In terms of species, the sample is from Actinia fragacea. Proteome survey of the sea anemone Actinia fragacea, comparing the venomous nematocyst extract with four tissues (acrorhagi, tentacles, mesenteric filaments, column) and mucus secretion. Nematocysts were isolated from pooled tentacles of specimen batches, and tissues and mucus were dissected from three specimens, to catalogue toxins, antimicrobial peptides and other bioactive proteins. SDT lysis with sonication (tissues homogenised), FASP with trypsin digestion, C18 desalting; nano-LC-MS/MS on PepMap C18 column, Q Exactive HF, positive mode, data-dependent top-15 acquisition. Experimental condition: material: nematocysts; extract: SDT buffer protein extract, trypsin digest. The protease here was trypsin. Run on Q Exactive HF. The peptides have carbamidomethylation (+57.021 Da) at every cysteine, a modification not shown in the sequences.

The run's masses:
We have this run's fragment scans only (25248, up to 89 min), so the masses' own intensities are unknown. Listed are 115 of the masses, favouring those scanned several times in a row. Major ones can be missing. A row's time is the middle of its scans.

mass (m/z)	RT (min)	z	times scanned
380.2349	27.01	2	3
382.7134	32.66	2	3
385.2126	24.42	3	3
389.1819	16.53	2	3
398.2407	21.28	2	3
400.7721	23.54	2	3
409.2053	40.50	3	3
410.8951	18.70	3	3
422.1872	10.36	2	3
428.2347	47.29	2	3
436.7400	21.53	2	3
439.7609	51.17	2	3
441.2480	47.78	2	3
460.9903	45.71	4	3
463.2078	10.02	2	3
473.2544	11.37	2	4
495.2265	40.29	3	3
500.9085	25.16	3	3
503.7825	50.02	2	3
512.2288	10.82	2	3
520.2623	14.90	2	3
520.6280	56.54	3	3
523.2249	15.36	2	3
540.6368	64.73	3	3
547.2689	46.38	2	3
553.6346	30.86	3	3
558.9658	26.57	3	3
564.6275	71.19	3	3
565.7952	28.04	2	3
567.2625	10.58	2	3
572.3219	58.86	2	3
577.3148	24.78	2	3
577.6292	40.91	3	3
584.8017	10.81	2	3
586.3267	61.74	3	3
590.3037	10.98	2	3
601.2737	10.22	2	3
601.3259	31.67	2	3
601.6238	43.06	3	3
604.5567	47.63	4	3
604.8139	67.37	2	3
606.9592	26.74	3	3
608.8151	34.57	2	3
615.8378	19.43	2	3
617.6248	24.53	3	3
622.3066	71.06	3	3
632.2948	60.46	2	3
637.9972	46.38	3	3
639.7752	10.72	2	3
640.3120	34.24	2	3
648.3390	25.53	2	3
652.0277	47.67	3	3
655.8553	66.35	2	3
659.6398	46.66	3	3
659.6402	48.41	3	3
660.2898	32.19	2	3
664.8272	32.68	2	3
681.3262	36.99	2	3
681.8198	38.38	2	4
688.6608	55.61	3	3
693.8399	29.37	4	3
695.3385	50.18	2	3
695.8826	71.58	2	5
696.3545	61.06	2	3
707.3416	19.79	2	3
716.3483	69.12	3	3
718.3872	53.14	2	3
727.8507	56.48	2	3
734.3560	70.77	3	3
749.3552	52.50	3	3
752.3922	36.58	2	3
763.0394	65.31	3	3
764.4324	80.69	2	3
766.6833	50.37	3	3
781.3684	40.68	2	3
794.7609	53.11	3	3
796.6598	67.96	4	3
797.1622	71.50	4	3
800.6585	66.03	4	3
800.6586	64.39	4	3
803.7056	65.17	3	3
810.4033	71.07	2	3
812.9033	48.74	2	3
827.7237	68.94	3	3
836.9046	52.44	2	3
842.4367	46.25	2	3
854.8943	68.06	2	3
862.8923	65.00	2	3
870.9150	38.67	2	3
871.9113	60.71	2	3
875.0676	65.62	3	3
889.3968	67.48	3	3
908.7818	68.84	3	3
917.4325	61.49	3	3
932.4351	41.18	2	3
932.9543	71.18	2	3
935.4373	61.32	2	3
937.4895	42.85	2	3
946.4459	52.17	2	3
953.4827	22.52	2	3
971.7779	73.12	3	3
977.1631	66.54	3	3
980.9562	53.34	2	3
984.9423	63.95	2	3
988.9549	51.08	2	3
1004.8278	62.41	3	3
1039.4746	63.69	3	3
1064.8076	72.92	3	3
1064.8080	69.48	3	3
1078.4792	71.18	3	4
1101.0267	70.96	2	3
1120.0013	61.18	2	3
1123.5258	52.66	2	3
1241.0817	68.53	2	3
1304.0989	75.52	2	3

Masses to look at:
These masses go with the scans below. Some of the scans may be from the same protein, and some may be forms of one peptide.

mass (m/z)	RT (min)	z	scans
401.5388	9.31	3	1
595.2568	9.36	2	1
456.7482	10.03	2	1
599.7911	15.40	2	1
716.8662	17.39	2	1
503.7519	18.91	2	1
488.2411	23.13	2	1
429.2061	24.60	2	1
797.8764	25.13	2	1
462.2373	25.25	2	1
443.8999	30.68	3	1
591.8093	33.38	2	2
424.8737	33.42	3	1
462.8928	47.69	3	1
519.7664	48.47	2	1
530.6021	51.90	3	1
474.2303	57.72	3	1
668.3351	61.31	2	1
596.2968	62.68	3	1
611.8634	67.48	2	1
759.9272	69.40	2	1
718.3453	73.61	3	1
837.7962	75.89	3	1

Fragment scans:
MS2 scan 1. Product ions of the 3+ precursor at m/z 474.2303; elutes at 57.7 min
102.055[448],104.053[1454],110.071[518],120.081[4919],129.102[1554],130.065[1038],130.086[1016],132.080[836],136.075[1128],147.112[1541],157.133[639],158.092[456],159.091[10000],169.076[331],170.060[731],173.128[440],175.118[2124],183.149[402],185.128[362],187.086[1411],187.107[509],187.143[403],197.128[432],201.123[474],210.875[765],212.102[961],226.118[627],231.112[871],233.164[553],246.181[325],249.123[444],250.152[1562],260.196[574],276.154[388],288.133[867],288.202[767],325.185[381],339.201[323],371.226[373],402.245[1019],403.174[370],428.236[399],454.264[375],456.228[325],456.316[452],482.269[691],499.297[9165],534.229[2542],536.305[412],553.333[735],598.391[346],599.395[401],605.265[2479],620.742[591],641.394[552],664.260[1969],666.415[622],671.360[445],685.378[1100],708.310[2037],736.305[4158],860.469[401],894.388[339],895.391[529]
Plausible peptides: {"DRFDAMWPNLR": "high, 99%"}
From: Calcium-transporting ATPase (LOC116299017, A0A6P8IDH5, Actinia tenebrosa)
Identified fragments: {"175.118": "y1", "288.202": "y2", "402.245": "y3", "499.297": "y4", "250.152": "y4^2+", "685.378": "y5", "534.229": "b4", "605.265": "b5", "736.305": "b6", "158.092": "y1-NH3", "482.269": "y4-NH3", "708.310": "a6", "212.102": "PN internal", "325.185": "PNL internal", "104.053": "Imm-M", "120.081": "Imm-F", "159.091": "Imm-W"}

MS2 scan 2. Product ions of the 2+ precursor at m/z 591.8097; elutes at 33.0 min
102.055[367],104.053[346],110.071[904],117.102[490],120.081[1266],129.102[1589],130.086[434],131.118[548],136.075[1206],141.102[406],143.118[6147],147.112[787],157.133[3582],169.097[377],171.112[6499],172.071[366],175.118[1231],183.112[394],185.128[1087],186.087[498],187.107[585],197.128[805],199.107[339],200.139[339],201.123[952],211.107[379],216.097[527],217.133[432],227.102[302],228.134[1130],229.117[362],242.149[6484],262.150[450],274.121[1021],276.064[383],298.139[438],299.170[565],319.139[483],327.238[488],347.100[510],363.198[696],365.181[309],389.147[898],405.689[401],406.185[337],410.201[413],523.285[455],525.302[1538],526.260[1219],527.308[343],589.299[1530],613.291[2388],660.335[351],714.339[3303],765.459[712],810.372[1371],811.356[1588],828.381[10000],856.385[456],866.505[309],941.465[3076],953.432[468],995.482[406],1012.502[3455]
Plausible peptides: {"GIAINTSYTSR": "high, 99%"}
From: Calcium-transporting ATPase (LOC116299017, A0A6P8IDH5, Actinia tenebrosa)
Identified fragments: {"175.118": "y1", "262.150": "y2", "363.198": "y3", "526.260": "y4", "613.291": "y5", "714.339": "y6", "828.381": "y7", "941.465": "y8", "1012.502": "y9", "171.112": "b2", "242.149": "b3", "810.372": "y7-H2O", "811.356": "y7-NH3", "405.689": "y7-H2O^2+", "406.185": "y7-NH3^2+", "995.482": "y9-NH3", "143.118": "a2", "157.133": "IA-CO internal", "185.128": "IA internal", "200.139": "IN-CO internal", "216.097": "NT internal", "228.134": "IN internal", "299.170": "AIN internal", "136.075": "Imm-Y"}

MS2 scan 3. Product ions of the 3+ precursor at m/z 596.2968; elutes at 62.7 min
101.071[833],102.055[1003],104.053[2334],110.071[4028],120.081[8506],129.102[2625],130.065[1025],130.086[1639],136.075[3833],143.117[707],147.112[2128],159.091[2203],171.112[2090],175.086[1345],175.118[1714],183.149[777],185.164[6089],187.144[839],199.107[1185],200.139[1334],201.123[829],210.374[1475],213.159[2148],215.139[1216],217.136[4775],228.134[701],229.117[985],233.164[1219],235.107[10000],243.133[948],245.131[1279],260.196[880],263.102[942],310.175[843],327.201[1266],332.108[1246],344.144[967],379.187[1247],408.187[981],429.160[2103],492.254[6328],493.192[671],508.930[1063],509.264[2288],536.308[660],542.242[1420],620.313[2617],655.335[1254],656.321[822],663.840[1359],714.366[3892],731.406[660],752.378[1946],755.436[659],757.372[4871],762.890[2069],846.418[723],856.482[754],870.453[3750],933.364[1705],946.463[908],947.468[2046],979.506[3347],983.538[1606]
Plausible peptides: {"DFPTDDLLLHQPYGR": "high, 99%"}
From: Calcium-transporting ATPase (LOC116299017, A0A6P8IDH5, Actinia tenebrosa)
Identified fragments: {"175.118": "y1", "492.254": "y4", "620.313": "y5", "757.372": "y6", "379.187": "y6^2+", "870.453": "y7", "983.538": "y8", "663.840": "y11^2+", "714.366": "y12^2+", "762.890": "y13^2+", "508.930": "y13^3+", "263.102": "b2", "235.107": "a2", "171.112": "PT-CO internal", "199.107": "PT internal", "201.123": "DL-CO internal", "229.117": "DL internal", "332.108": "TDD internal", "344.144": "DDL internal", "429.160": "PTDD internal", "542.242": "PTDDL internal", "101.071": "Imm-Q", "110.071": "Imm-H", "120.081": "Imm-F", "136.075": "Imm-Y"}

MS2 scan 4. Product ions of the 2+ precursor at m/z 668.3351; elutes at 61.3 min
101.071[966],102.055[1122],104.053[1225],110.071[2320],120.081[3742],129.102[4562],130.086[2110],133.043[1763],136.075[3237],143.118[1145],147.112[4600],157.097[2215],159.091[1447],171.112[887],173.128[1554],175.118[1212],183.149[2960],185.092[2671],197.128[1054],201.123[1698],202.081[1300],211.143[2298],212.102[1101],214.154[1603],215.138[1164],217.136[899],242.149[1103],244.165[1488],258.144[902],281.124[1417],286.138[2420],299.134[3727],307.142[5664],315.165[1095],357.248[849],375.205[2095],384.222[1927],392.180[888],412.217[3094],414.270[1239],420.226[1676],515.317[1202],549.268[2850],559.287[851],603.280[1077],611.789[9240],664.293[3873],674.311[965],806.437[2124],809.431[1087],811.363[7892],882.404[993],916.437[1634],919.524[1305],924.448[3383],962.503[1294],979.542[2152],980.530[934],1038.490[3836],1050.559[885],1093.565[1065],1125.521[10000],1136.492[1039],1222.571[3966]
Plausible peptides: {"IPSNLFDELCK": "high, 99%"}
From: Calcium-transporting ATPase (LOC116299017, A0A6P8IDH5, Actinia tenebrosa)
Identified fragments: {"147.112": "y1", "307.142": "y2", "420.226": "y3", "549.268": "y4", "664.293": "y5", "811.363": "y6", "924.448": "y7", "1038.490": "y8", "1125.521": "y9", "1222.571": "y10", "611.789": "y10^2+", "211.143": "b2", "412.217": "b4", "916.437": "b8", "129.102": "y1-H2O", "130.086": "y1-NH3", "603.280": "y10-NH3^2+", "183.149": "a2", "384.222": "a4", "157.097": "PS-CO internal", "185.092": "PS internal", "202.081": "SN internal", "281.124": "PSN-H2O internal", "299.134": "PSN internal", "315.165": "SNL internal", "559.287": "PSNLF internal", "674.311": "PSNLFD internal", "102.055": "Imm-E", "120.081": "Imm-F", "133.043": "Imm-C(cam)"}

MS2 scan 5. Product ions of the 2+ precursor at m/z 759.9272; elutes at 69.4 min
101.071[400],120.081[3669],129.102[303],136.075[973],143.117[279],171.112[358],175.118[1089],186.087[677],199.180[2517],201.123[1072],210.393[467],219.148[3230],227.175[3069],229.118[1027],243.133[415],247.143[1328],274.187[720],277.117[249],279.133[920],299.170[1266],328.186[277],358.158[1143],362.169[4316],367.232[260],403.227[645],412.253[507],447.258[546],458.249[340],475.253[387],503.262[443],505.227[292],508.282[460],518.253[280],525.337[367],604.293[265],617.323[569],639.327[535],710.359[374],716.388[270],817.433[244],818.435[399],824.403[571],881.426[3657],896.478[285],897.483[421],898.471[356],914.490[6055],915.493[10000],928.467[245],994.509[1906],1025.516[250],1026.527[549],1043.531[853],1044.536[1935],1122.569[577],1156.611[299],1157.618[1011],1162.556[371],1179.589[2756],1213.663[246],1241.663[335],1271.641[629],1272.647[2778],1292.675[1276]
Plausible peptides: {"ILIGQIGNAMGYIR": "high, 99%"}
From: WASH complex subunit 4-like (LOC116307297, A0A6P8J610, Actinia tenebrosa)
Identified fragments: {"175.118": "y1", "508.282": "y4", "639.327": "y5", "710.359": "y6", "824.403": "y7", "881.426": "y8", "994.509": "y9", "1122.569": "y10", "1179.589": "y11", "1292.675": "y12", "227.175": "b2", "525.337": "b5", "1162.556": "y11-NH3", "199.180": "a2", "299.170": "IGQ internal", "412.253": "LIGQ internal", "101.071": "Imm-Q", "136.075": "Imm-Y"}

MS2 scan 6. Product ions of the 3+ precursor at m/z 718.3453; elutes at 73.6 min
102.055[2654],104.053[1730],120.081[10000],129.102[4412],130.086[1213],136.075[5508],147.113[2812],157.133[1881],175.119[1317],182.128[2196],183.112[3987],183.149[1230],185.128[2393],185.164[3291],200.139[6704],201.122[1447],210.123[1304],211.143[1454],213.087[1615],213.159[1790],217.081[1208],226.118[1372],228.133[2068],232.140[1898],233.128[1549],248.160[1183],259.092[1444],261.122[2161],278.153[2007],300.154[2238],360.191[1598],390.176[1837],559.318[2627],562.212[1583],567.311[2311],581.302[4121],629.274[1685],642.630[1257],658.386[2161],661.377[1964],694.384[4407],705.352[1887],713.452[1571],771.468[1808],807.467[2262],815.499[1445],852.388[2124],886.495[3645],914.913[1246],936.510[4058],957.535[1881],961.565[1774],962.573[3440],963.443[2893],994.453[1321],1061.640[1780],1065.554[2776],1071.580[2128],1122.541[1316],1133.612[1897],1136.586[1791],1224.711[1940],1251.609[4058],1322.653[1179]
Plausible peptides: {"QVPDFSDIEKEDLMEVMK": "fairly high, 90%"}
From: Calcium-transporting ATPase (LOC116299017, A0A6P8IDH5, Actinia tenebrosa)
Identified fragments: {"147.113": "y1", "278.153": "y2", "994.453": "y8", "1122.541": "y9", "1251.609": "y10", "914.913": "y15^2+", "963.443": "y16^2+", "642.630": "y16^3+", "228.133": "b2", "129.102": "y1-H2O", "130.086": "y1-NH3", "261.122": "y2-NH3", "360.191": "y3-NH3", "210.123": "b2-H2O", "200.139": "a2", "562.212": "PDFSD internal", "102.055": "Imm-E", "104.053": "Imm-M", "120.081": "Imm-F"}

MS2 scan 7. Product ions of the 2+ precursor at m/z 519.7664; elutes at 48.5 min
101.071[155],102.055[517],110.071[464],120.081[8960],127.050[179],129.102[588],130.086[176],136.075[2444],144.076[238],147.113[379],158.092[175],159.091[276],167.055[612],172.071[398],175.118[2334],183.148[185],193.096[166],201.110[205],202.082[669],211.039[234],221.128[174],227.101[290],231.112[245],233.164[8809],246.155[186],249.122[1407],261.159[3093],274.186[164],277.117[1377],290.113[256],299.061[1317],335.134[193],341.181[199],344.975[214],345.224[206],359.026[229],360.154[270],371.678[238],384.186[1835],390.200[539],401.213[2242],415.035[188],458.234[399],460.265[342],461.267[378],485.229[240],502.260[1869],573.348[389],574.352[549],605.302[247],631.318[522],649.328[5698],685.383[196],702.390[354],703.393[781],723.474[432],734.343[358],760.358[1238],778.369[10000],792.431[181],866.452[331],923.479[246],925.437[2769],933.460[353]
Plausible peptides: {"LFEFTPER": "high, 99%"}
From: Calcium-transporting ATPase (LOC116299017, A0A6P8IDH5, Actinia tenebrosa)
Identified fragments: {"175.118": "y1", "401.213": "y3", "502.260": "y4", "649.328": "y5", "778.369": "y6", "925.437": "y7", "261.159": "b2", "390.200": "b3", "158.092": "y1-NH3", "384.186": "y3-NH3", "485.229": "y4-NH3", "631.318": "y5-H2O", "760.358": "y6-H2O", "233.164": "a2", "221.128": "FT-CO internal", "227.101": "PE internal", "231.112": "FT-H2O internal", "249.122": "FT internal", "277.117": "FE internal", "102.055": "Imm-E", "120.081": "Imm-F"}

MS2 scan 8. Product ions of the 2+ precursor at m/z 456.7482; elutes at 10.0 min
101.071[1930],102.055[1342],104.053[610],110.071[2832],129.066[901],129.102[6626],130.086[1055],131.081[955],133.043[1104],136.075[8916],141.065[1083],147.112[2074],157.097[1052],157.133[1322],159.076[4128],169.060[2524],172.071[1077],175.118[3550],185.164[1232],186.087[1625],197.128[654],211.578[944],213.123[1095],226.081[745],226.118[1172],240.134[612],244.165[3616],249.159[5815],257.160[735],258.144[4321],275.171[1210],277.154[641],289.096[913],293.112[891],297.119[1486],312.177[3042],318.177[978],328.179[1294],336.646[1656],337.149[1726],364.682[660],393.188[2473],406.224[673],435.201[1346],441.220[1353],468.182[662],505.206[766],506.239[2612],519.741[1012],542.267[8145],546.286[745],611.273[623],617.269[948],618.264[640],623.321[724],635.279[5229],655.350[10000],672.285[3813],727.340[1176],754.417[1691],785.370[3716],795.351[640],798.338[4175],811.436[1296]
Plausible peptides: {"TGVLTEHR": "high, 99%"}
From: Calcium-transporting ATPase (LOC116299017, A0A6P8IDH5, Actinia tenebrosa)
Identified fragments: {"175.118": "y1", "312.177": "y2", "441.220": "y3", "542.267": "y4", "655.350": "y5", "328.179": "y5^2+", "754.417": "y6", "811.436": "y7", "406.224": "y7^2+", "159.076": "b2", "258.144": "b3", "141.065": "b2-H2O", "240.134": "b3-H2O", "131.081": "a2", "102.055": "Imm-E", "110.071": "Imm-H"}

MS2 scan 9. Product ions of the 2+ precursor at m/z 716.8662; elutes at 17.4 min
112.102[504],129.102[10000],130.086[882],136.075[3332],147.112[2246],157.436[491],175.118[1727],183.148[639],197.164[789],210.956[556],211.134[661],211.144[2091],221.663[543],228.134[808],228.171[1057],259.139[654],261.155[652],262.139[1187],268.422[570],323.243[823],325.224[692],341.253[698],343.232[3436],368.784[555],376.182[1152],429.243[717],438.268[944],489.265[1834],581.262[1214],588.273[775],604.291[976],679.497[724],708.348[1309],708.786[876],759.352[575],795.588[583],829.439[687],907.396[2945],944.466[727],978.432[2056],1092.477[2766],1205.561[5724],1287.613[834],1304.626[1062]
Plausible peptides: {"KVLNASSEDLNDK": "high, 99%"}
From: Guanylate-binding protein 2-like (LOC116308679, A0A6P8JF70, Actinia tenebrosa)
Identified fragments: {"147.112": "y1", "262.139": "y2", "376.182": "y3", "489.265": "y4", "604.291": "y5", "907.396": "y8", "978.432": "y9", "1092.477": "y10", "1205.561": "y11", "1304.626": "y12", "228.171": "b2", "341.253": "b3", "829.439": "b8", "944.466": "b9", "129.102": "y1-H2O", "130.086": "y1-NH3", "1287.613": "y12-NH3", "211.144": "b2-NH3", "323.243": "b3-H2O", "438.268": "b4-NH3", "708.348": "precursor-NH3^2+", "228.134": "LN internal"}

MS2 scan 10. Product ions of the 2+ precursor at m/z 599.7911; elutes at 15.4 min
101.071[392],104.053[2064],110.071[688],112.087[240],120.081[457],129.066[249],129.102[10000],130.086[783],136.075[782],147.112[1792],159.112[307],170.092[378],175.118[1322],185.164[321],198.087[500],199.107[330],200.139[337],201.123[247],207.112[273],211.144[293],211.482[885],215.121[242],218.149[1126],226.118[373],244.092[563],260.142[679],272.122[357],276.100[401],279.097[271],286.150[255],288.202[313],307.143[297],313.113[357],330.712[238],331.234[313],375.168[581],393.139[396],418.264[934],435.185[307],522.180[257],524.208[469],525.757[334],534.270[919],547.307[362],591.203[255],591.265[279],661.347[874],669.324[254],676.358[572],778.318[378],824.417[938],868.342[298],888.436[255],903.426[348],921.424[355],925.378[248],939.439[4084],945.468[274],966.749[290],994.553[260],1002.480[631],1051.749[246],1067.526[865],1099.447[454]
Plausible peptides: {"MKDYNESLAK": "high, 99%"}
From: Guanylate-binding protein 2-like (LOC116308679, A0A6P8JF70, Actinia tenebrosa)
Identified fragments: {"147.112": "y1", "218.149": "y2", "331.234": "y3", "418.264": "y4", "547.307": "y5", "661.347": "y6", "824.417": "y7", "939.439": "y8", "1067.526": "y9", "534.270": "y9^2+", "260.142": "b2", "375.168": "b3", "868.342": "b7", "129.102": "y1-H2O", "130.086": "y1-NH3", "200.139": "y2-H2O", "201.123": "y2-NH3", "921.424": "y8-H2O", "525.757": "y9-NH3^2+", "244.092": "NE internal", "279.097": "DY internal", "393.139": "DYN internal", "522.180": "DYNE internal", "104.053": "Imm-M", "136.075": "Imm-Y"}

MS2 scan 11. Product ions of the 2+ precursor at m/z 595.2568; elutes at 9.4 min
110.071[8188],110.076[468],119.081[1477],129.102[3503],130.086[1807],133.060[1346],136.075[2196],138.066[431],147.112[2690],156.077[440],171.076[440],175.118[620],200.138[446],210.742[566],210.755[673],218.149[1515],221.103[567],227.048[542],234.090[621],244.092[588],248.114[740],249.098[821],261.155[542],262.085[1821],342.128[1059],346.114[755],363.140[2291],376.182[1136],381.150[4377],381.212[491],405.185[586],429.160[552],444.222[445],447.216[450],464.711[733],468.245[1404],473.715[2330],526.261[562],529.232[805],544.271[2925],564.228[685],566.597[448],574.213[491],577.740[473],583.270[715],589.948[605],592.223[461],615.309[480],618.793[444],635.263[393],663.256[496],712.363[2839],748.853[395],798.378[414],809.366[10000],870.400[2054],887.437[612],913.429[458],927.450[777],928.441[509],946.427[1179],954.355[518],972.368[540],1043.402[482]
Plausible peptides: {"DQHPEDSYAK": "fairly high, 90%"}
From: Calcium-transporting ATPase (LOC116299017, A0A6P8IDH5, Actinia tenebrosa)
Identified fragments: {"147.112": "y1", "218.149": "y2", "381.212": "y3", "468.245": "y4", "583.270": "y5", "809.366": "y7", "405.185": "y7^2+", "946.427": "y8", "473.715": "y8^2+", "244.092": "b2", "381.150": "b3", "972.368": "b8", "1043.402": "b9", "129.102": "y1-H2O", "130.086": "y1-NH3", "200.138": "y2-H2O", "464.711": "y8-H2O^2+", "529.232": "y9-NH3^2+", "363.140": "b3-H2O", "954.355": "b8-H2O", "342.128": "PED internal", "429.160": "PEDS internal", "592.223": "PEDSY internal", "663.256": "PEDSYA internal", "110.071": "Imm-H", "136.075": "Imm-Y"}

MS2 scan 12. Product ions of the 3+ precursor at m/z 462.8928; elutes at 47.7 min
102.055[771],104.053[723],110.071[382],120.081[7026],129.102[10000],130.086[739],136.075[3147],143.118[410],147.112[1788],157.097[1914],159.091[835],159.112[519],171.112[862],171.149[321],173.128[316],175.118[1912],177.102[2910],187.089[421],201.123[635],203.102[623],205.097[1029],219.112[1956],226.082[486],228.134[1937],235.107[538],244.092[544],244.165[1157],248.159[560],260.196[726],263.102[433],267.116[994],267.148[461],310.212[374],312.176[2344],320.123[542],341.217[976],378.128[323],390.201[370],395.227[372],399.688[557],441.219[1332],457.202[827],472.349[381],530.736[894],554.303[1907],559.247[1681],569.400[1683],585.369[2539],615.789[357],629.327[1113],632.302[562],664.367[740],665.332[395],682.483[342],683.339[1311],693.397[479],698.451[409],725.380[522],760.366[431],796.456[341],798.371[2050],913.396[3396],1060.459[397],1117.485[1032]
Plausible peptides: {"GVLGFDDELEHR": "high, 99%"}
From: Calcium-transporting ATPase (LOC116299017, A0A6P8IDH5, Actinia tenebrosa)
Identified fragments: {"175.118": "y1", "312.176": "y2", "441.219": "y3", "554.303": "y4", "683.339": "y5", "798.371": "y6", "399.688": "y6^2+", "913.396": "y7", "457.202": "y7^2+", "1060.459": "y8", "530.736": "y8^2+", "1117.485": "y9", "559.247": "y9^2+", "615.789": "y10^2+", "157.097": "b2", "129.102": "a2", "143.118": "LG-CO internal", "171.112": "LG internal", "177.102": "GF-CO internal", "205.097": "GF internal", "235.107": "FD-CO internal", "263.102": "FD internal", "320.123": "GFD internal", "378.128": "FDD internal", "102.055": "Imm-E", "110.071": "Imm-H", "120.081": "Imm-F"}

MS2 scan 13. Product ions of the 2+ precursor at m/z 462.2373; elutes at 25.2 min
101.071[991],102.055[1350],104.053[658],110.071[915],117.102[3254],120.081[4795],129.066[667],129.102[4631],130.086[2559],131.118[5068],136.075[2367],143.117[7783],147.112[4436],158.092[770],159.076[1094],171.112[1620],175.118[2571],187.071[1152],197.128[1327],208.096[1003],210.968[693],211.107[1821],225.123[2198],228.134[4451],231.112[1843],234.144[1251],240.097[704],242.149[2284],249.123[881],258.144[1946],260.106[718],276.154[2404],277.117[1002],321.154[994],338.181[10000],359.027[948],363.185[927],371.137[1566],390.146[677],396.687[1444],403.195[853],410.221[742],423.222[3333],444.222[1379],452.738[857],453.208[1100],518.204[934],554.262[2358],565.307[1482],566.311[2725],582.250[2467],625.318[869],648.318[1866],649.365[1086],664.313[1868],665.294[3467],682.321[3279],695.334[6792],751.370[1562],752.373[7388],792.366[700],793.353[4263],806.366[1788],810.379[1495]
Plausible peptides: {"LQQMFEK": "high, 99%"}
From: Guanylate-binding protein 2-like (LOC116308679, A0A6P8JF70, Actinia tenebrosa)
Identified fragments: {"147.112": "y1", "276.154": "y2", "423.222": "y3", "554.262": "y4", "682.321": "y5", "810.379": "y6", "242.149": "b2", "648.318": "b5", "129.102": "y1-H2O", "130.086": "y1-NH3", "258.144": "y2-H2O", "664.313": "y5-H2O", "665.294": "y5-NH3", "792.366": "y6-H2O", "793.353": "y6-NH3", "396.687": "y6-H2O^2+", "225.123": "b2-NH3", "101.071": "Imm-Q", "102.055": "Imm-E", "104.053": "Imm-M", "120.081": "Imm-F"}

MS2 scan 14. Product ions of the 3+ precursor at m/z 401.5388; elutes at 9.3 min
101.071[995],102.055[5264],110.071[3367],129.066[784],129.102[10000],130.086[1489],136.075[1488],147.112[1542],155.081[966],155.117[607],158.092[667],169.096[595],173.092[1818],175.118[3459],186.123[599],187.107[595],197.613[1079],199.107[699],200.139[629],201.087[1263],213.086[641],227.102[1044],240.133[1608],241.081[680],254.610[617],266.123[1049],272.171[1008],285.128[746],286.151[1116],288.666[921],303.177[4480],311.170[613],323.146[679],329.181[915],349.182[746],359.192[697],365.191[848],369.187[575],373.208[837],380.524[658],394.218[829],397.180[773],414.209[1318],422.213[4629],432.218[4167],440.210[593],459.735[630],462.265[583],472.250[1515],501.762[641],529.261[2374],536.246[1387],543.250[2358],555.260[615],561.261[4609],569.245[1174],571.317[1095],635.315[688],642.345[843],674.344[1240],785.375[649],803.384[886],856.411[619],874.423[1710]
Plausible peptides: {"AEKAELEEQR": "high, 99%"}
From: Guanylate-binding protein 2-like (LOC116308679, A0A6P8JF70, Actinia tenebrosa)
Identified fragments: {"175.118": "y1", "303.177": "y2", "432.218": "y3", "561.261": "y4", "674.344": "y5", "803.384": "y6", "874.423": "y7", "501.762": "y8^2+", "201.087": "b2", "329.181": "b3", "529.261": "b5", "642.345": "b6", "158.092": "y1-NH3", "286.151": "y2-NH3", "414.209": "y3-H2O", "543.250": "y4-H2O", "785.375": "y6-H2O", "856.411": "y7-H2O", "311.170": "b3-H2O", "173.092": "a2", "101.071": "Imm-Q", "102.055": "Imm-E"}

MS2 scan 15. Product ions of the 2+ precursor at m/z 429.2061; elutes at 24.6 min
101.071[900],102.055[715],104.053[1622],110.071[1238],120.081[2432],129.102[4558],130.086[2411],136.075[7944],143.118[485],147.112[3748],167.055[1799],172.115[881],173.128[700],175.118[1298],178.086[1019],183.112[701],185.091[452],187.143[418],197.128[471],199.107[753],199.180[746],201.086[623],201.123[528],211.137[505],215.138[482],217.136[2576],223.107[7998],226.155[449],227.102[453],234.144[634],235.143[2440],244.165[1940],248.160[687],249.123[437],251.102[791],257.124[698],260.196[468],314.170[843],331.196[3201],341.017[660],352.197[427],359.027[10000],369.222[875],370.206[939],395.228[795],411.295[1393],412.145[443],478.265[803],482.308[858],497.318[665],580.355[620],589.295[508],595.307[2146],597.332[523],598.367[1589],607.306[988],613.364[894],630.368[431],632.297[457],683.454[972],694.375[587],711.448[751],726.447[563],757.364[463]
Plausible peptides: {"SYEFPSK": "fairly high, 85%"}
From: Tektin (LOC116301753, A0A6P8IIY5, Actinia tenebrosa)
Identified fragments: {"147.112": "y1", "234.144": "y2", "331.196": "y3", "478.265": "y4", "607.306": "y5", "251.102": "b2", "129.102": "y1-H2O", "130.086": "y1-NH3", "314.170": "y3-NH3", "589.295": "y5-H2O", "223.107": "a2", "102.055": "Imm-E", "120.081": "Imm-F", "136.075": "Imm-Y"}

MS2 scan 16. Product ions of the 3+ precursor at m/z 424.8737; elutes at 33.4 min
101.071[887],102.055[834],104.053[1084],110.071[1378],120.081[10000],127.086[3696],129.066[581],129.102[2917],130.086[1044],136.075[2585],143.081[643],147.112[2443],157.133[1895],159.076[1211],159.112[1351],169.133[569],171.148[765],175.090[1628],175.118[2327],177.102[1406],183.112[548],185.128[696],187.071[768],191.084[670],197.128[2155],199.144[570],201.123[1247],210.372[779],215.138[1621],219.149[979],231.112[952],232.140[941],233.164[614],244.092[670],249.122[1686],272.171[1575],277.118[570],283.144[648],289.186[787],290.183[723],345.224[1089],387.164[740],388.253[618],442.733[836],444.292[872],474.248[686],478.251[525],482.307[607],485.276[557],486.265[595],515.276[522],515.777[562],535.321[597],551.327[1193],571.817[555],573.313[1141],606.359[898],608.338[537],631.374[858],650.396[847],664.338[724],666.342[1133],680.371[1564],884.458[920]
Plausible peptides: {"AMDAGFETFRK": "high, 99%"}
From: Guanylate-binding protein 2-like (LOC116308679, A0A6P8JF70, Actinia tenebrosa)
Identified fragments: {"147.112": "y1", "551.327": "y4", "680.371": "y5", "884.458": "y7", "442.733": "y7^2+", "478.251": "y8^2+", "129.102": "y1-H2O", "130.086": "y1-NH3", "175.090": "a2", "244.092": "DAG internal", "102.055": "Imm-E", "104.053": "Imm-M", "120.081": "Imm-F"}

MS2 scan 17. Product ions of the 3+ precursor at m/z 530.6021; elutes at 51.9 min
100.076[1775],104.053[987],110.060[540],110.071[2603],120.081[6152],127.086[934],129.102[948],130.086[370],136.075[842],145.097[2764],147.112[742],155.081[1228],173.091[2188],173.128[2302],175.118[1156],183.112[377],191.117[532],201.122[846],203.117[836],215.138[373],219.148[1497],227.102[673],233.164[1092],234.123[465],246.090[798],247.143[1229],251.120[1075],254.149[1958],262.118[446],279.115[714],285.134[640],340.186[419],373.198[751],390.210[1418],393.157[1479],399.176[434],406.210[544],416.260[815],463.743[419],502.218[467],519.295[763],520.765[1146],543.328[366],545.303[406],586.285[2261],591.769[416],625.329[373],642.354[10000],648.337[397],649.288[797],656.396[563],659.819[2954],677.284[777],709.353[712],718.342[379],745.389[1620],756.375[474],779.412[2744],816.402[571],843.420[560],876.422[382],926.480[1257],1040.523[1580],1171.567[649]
Plausible peptides: {"ATVFMNFHPELQR": "high, 99%"}
From: Guanylate-binding protein 2-like (LOC116308679, A0A6P8JF70, Actinia tenebrosa)
Identified fragments: {"175.118": "y1", "416.260": "y3", "545.303": "y4", "642.354": "y5", "779.412": "y6", "390.210": "y6^2+", "926.480": "y7", "463.743": "y7^2+", "1040.523": "y8", "520.765": "y8^2+", "1171.567": "y9", "586.285": "y9^2+", "659.819": "y10^2+", "709.353": "y11^2+", "173.091": "b2", "625.329": "y5-NH3", "155.081": "b2-H2O", "254.149": "b3-H2O", "145.097": "a2", "173.128": "TV-CO internal", "183.112": "TV-H2O internal", "201.122": "TV internal", "219.148": "VF-CO internal", "227.102": "PE internal", "234.123": "NF-CO internal", "246.090": "MN internal", "247.143": "VF internal", "251.120": "FM-CO internal", "262.118": "NF internal", "279.115": "FM internal", "285.134": "FH internal", "340.186": "PEL internal", "393.157": "FMN internal", "399.176": "NFH internal", "104.053": "Imm-M", "110.071": "Imm-H", "120.081": "Imm-F"}

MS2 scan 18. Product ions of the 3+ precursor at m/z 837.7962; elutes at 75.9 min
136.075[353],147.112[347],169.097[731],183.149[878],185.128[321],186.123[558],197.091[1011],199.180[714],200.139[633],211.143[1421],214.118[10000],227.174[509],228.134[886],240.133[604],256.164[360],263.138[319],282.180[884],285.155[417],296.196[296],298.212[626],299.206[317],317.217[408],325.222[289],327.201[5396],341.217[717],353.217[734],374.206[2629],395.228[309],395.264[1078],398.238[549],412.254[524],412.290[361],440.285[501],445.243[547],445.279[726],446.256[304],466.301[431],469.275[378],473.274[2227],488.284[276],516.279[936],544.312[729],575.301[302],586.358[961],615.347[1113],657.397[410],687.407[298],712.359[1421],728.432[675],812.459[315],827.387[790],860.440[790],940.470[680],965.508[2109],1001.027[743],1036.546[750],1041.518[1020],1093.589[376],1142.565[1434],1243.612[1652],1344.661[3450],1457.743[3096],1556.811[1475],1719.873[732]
Plausible peptides: {"VNLIAAPLYVITTTTLDHEEGLK": "high, 99%"}
From: Eukaryotic translation initiation factor 2 subunit 1 (LOC116288915, A0A6P8HGD1, Actinia tenebrosa)
Identified fragments: {"147.112": "y1", "317.217": "y3", "446.256": "y4", "575.301": "y5", "712.359": "y6", "827.387": "y7", "940.470": "y8", "1041.518": "y9", "1142.565": "y10", "1243.612": "y11", "1344.661": "y12", "1457.743": "y13", "1556.811": "y14", "1719.873": "y15", "860.440": "y15^2+", "965.508": "y17^2+", "1001.027": "y18^2+", "1036.546": "y19^2+", "214.118": "b2", "327.201": "b3", "440.285": "b4", "197.091": "b2-NH3", "186.123": "a2", "299.206": "a3", "412.290": "a4", "169.097": "AP internal", "183.149": "PL-CO internal", "185.128": "IA internal", "199.180": "LI-CO internal", "200.139": "NL-CO internal", "211.143": "PL internal", "227.174": "LI internal", "228.134": "NL internal", "240.133": "AAP internal", "256.164": "IAA internal", "263.138": "YV internal", "282.180": "APL internal", "298.212": "LIA internal", "341.217": "NLI internal", "353.217": "IAAP internal", "374.206": "PLY internal", "412.254": "NLIA internal", "445.243": "APLY internal", "473.274": "PLYV internal", "586.358": "PLYVI internal", "687.407": "PLYVIT internal", "136.075": "Imm-Y"}

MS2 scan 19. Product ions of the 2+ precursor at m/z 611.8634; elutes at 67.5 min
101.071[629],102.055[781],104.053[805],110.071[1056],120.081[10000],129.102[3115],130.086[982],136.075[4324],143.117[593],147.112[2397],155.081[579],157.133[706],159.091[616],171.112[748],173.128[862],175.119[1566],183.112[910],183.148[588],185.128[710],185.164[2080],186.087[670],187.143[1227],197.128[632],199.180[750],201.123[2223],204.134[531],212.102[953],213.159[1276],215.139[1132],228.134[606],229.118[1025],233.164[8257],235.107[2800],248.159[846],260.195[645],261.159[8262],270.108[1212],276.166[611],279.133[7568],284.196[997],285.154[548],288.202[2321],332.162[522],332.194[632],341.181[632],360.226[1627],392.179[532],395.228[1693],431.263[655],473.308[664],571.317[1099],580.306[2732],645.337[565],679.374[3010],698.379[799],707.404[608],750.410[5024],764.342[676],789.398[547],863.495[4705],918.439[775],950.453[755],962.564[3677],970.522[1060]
Plausible peptides: {"FLVLAVGQFTK": "high, 99%"}
From: Calcium-transporting ATPase (LOC116299017, A0A6P8IDH5, Actinia tenebrosa)
Identified fragments: {"147.112": "y1", "248.159": "y2", "395.228": "y3", "580.306": "y5", "679.374": "y6", "750.410": "y7", "863.495": "y8", "962.564": "y9", "261.159": "b2", "360.226": "b3", "473.308": "b4", "129.102": "y1-H2O", "130.086": "y1-NH3", "233.164": "a2", "143.117": "AV-CO internal", "157.133": "LA-CO internal", "171.112": "AV internal", "185.128": "LA internal", "185.164": "LV-CO internal", "186.087": "GQ internal", "213.159": "LV internal", "228.134": "AVG internal", "284.196": "VLA internal", "285.154": "VGQ internal", "101.071": "Imm-Q", "120.081": "Imm-F"}

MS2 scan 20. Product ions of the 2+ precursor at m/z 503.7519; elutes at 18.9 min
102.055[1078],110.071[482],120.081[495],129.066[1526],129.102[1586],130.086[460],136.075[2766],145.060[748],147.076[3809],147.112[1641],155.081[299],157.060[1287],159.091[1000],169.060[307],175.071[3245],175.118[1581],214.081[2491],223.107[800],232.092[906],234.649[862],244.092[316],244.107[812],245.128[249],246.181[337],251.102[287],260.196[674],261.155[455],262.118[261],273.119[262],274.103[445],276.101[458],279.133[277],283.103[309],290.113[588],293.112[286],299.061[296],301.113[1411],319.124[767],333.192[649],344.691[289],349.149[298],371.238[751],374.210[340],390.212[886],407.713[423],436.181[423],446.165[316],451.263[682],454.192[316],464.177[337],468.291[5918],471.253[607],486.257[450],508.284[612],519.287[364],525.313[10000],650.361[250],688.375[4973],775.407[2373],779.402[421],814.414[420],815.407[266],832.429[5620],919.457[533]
Plausible peptides: {"SSGSYGPPVR": "high, 99%"}
From: Serine-arginine protein 55-like isoform X1 (LOC116304818, A0A6P8ITC6, Actinia tenebrosa)
Identified fragments: {"175.118": "y1", "371.238": "y3", "468.291": "y4", "525.313": "y5", "688.375": "y6", "344.691": "y6^2+", "775.407": "y7", "832.429": "y8", "919.457": "y9", "175.071": "b2", "232.092": "b3", "319.124": "b4", "451.263": "y4-NH3", "508.284": "y5-NH3", "814.414": "y8-H2O", "815.407": "y8-NH3", "407.713": "y8-H2O^2+", "157.060": "b2-H2O", "214.081": "b3-H2O", "301.113": "b4-H2O", "464.177": "b5-H2O", "147.076": "a2", "145.060": "SG internal", "155.081": "GP internal", "223.107": "SY-CO internal", "251.102": "SY internal", "136.075": "Imm-Y"}

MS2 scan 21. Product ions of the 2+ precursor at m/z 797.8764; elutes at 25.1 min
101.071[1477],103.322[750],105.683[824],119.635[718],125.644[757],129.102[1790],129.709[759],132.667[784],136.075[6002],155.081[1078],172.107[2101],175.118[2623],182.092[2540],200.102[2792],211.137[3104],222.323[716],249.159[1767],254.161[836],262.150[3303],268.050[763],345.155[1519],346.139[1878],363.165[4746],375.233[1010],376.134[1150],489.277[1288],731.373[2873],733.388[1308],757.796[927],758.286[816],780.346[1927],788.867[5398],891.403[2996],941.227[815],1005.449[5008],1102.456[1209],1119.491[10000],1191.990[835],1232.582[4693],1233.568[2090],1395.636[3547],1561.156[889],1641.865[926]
Plausible peptides: {"QAYLNNCNQNLSR": "high, 99%"}
From: WASH complex subunit 4-like (LOC116307297, A0A6P8J610, Actinia tenebrosa)
Identified fragments: {"175.118": "y1", "262.150": "y2", "375.233": "y3", "489.277": "y4", "731.373": "y6", "891.403": "y7", "1005.449": "y8", "1119.491": "y9", "1232.582": "y10", "1395.636": "y11", "200.102": "b2", "363.165": "b3", "1102.456": "y9-NH3", "182.092": "b2-H2O", "345.155": "b3-H2O", "346.139": "b3-NH3", "101.071": "a1", "172.107": "a2", "788.867": "precursor-H2O^2+", "136.075": "Imm-Y"}

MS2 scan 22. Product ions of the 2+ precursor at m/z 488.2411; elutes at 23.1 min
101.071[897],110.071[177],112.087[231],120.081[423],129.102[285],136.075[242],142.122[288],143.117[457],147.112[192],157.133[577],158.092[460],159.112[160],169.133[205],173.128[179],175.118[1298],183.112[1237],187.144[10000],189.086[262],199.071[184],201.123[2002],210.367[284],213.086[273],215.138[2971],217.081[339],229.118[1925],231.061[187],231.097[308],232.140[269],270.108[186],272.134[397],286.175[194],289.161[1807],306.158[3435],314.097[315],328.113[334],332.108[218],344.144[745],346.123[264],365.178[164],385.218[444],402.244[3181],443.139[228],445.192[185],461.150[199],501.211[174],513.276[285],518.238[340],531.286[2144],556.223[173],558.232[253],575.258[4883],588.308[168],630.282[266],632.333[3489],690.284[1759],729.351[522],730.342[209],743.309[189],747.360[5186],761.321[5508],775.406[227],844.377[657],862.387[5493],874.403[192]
Plausible peptides: {"LDDTELGGR": "high, 99%"}
From: Serine-arginine protein 55-like isoform X1 (LOC116304818, A0A6P8ITC6, Actinia tenebrosa)
Identified fragments: {"175.118": "y1", "232.140": "y2", "289.161": "y3", "402.244": "y4", "531.286": "y5", "632.333": "y6", "747.360": "y7", "862.387": "y8", "229.118": "b2", "344.144": "b3", "445.192": "b4", "158.092": "y1-NH3", "272.134": "y3-NH3", "385.218": "y4-NH3", "513.276": "y5-H2O", "729.351": "y7-H2O", "365.178": "y7-H2O^2+", "844.377": "y8-H2O", "556.223": "b5-H2O", "201.123": "a2", "189.086": "DT-CO internal", "199.071": "DT-H2O internal", "213.086": "TE-H2O internal", "217.081": "DT internal", "231.061": "DD internal", "231.097": "TE internal", "314.097": "DDT-H2O internal", "328.113": "DTE-H2O internal", "332.108": "DDT internal", "346.123": "DTE internal", "461.150": "DDTE internal", "112.087": "Imm-R-NH3"}

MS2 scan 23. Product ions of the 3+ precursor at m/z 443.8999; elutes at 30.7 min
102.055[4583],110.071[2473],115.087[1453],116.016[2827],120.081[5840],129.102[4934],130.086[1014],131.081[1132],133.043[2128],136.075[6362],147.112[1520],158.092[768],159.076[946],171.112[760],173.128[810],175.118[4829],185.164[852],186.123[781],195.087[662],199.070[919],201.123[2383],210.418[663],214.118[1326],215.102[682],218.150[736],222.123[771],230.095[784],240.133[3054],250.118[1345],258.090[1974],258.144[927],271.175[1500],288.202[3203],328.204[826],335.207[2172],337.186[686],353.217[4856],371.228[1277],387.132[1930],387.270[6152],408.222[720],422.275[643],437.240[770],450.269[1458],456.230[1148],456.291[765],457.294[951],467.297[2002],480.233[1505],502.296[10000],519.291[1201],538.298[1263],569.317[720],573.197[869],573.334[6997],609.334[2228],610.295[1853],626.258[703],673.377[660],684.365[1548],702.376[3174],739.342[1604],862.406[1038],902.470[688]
Plausible peptides: {"EKIPCEADVIR": "high, 99%"}
From: Guanylate-binding protein 2-like (LOC116308679, A0A6P8JF70, Actinia tenebrosa)
Identified fragments: {"175.118": "y1", "288.202": "y2", "387.270": "y3", "502.296": "y4", "573.334": "y5", "702.376": "y6", "862.406": "y7", "480.233": "y8^2+", "258.144": "b2", "371.228": "b3", "158.092": "y1-NH3", "271.175": "y2-NH3", "684.365": "y6-H2O", "240.133": "b2-H2O", "353.217": "b3-H2O", "450.269": "b4-H2O", "610.295": "b5-H2O", "739.342": "b6-H2O", "102.055": "a1", "215.102": "DV internal", "230.095": "PC-CO internal", "258.090": "PC internal", "387.132": "PCE internal", "573.197": "PCEAD internal", "133.043": "Imm-C(cam)"}

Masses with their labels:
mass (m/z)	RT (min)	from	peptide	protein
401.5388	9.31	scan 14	AEKAELEEQR	Guanylate-binding protein 2-like (A0A6P8JF70)
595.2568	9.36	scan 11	DQHPEDSYAK	Calcium-transporting ATPase (A0A6P8IDH5)
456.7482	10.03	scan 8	TGVLTEHR	Calcium-transporting ATPase (A0A6P8IDH5)
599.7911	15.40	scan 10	MKDYNESLAK	Guanylate-binding protein 2-like (A0A6P8JF70)
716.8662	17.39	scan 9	KVLNASSEDLNDK	Guanylate-binding protein 2-like (A0A6P8JF70)
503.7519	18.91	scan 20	SSGSYGPPVR	Serine-arginine protein 55-like isoform X1 (A0A6P8ITC6)
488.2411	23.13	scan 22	LDDTELGGR	Serine-arginine protein 55-like isoform X1 (A0A6P8ITC6)
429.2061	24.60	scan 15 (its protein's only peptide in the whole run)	SYEFPSK	Tektin (A0A6P8IIY5) (rests on one peptide)
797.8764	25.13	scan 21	QAYLNNCNQNLSR	WASH complex subunit 4-like (A0A6P8J610)
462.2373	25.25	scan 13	LQQMFEK	Guanylate-binding protein 2-like (A0A6P8JF70)
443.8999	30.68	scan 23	EKIPCEADVIR	Guanylate-binding protein 2-like (A0A6P8JF70)
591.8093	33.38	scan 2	GIAINTSYTSR	Calcium-transporting ATPase (A0A6P8IDH5)
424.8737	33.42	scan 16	AMDAGFETFRK	Guanylate-binding protein 2-like (A0A6P8JF70)
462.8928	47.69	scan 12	GVLGFDDELEHR	Calcium-transporting ATPase (A0A6P8IDH5)
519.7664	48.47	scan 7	LFEFTPER	Calcium-transporting ATPase (A0A6P8IDH5)
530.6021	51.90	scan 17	ATVFMNFHPELQR	Guanylate-binding protein 2-like (A0A6P8JF70)
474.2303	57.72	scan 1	DRFDAMWPNLR	Calcium-transporting ATPase (A0A6P8IDH5)
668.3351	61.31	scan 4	IPSNLFDELCK	Calcium-transporting ATPase (A0A6P8IDH5)
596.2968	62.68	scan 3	DFPTDDLLLHQPYGR	Calcium-transporting ATPase (A0A6P8IDH5)
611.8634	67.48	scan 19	FLVLAVGQFTK	Calcium-transporting ATPase (A0A6P8IDH5)
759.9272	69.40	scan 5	ILIGQIGNAMGYIR	WASH complex subunit 4-like (A0A6P8J610)
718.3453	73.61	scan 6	QVPDFSDIEKEDLMEVMK	Calcium-transporting ATPase (A0A6P8IDH5)
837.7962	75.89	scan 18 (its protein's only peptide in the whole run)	VNLIAAPLYVITTTTLDHEEGLK	Eukaryotic translation initiation factor 2 subunit 1 (A0A6P8HGD1) (rests on one peptide)

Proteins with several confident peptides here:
- Scans 1, 2, 3, 4, 6, 7, 8, 11, 12 and 19: 10 peptides of Calcium-transporting ATPase (LOC116299017, A0A6P8IDH5, Actinia tenebrosa). These scans cover residues 8-25, 57-68, 248-258, 414-421, 445-466, 504-521, 691-701 and 843-857 of its 1083 residues.
- Scans 5 and 21: 2 peptides of WASH complex subunit 4-like (LOC116307297, A0A6P8J610, Actinia tenebrosa). These scans cover residues 380-392 and 903-916 of its 1163 residues.
- Scans 9, 10, 13, 14, 16, 17 and 23: 7 peptides of Guanylate-binding protein 2-like (LOC116308679, A0A6P8JF70, Actinia tenebrosa). These scans cover residues 221-233, 364-374, 380-390, 485-497, 509-518, 521-530 and 565-571 of its 648 residues.
- Scans 20 and 22: 2 peptides of Serine-arginine protein 55-like isoform X1 (LOC116304818, A0A6P8ITC6, Actinia tenebrosa). These scans cover residues 111-120 and 179-187 of its 281 residues.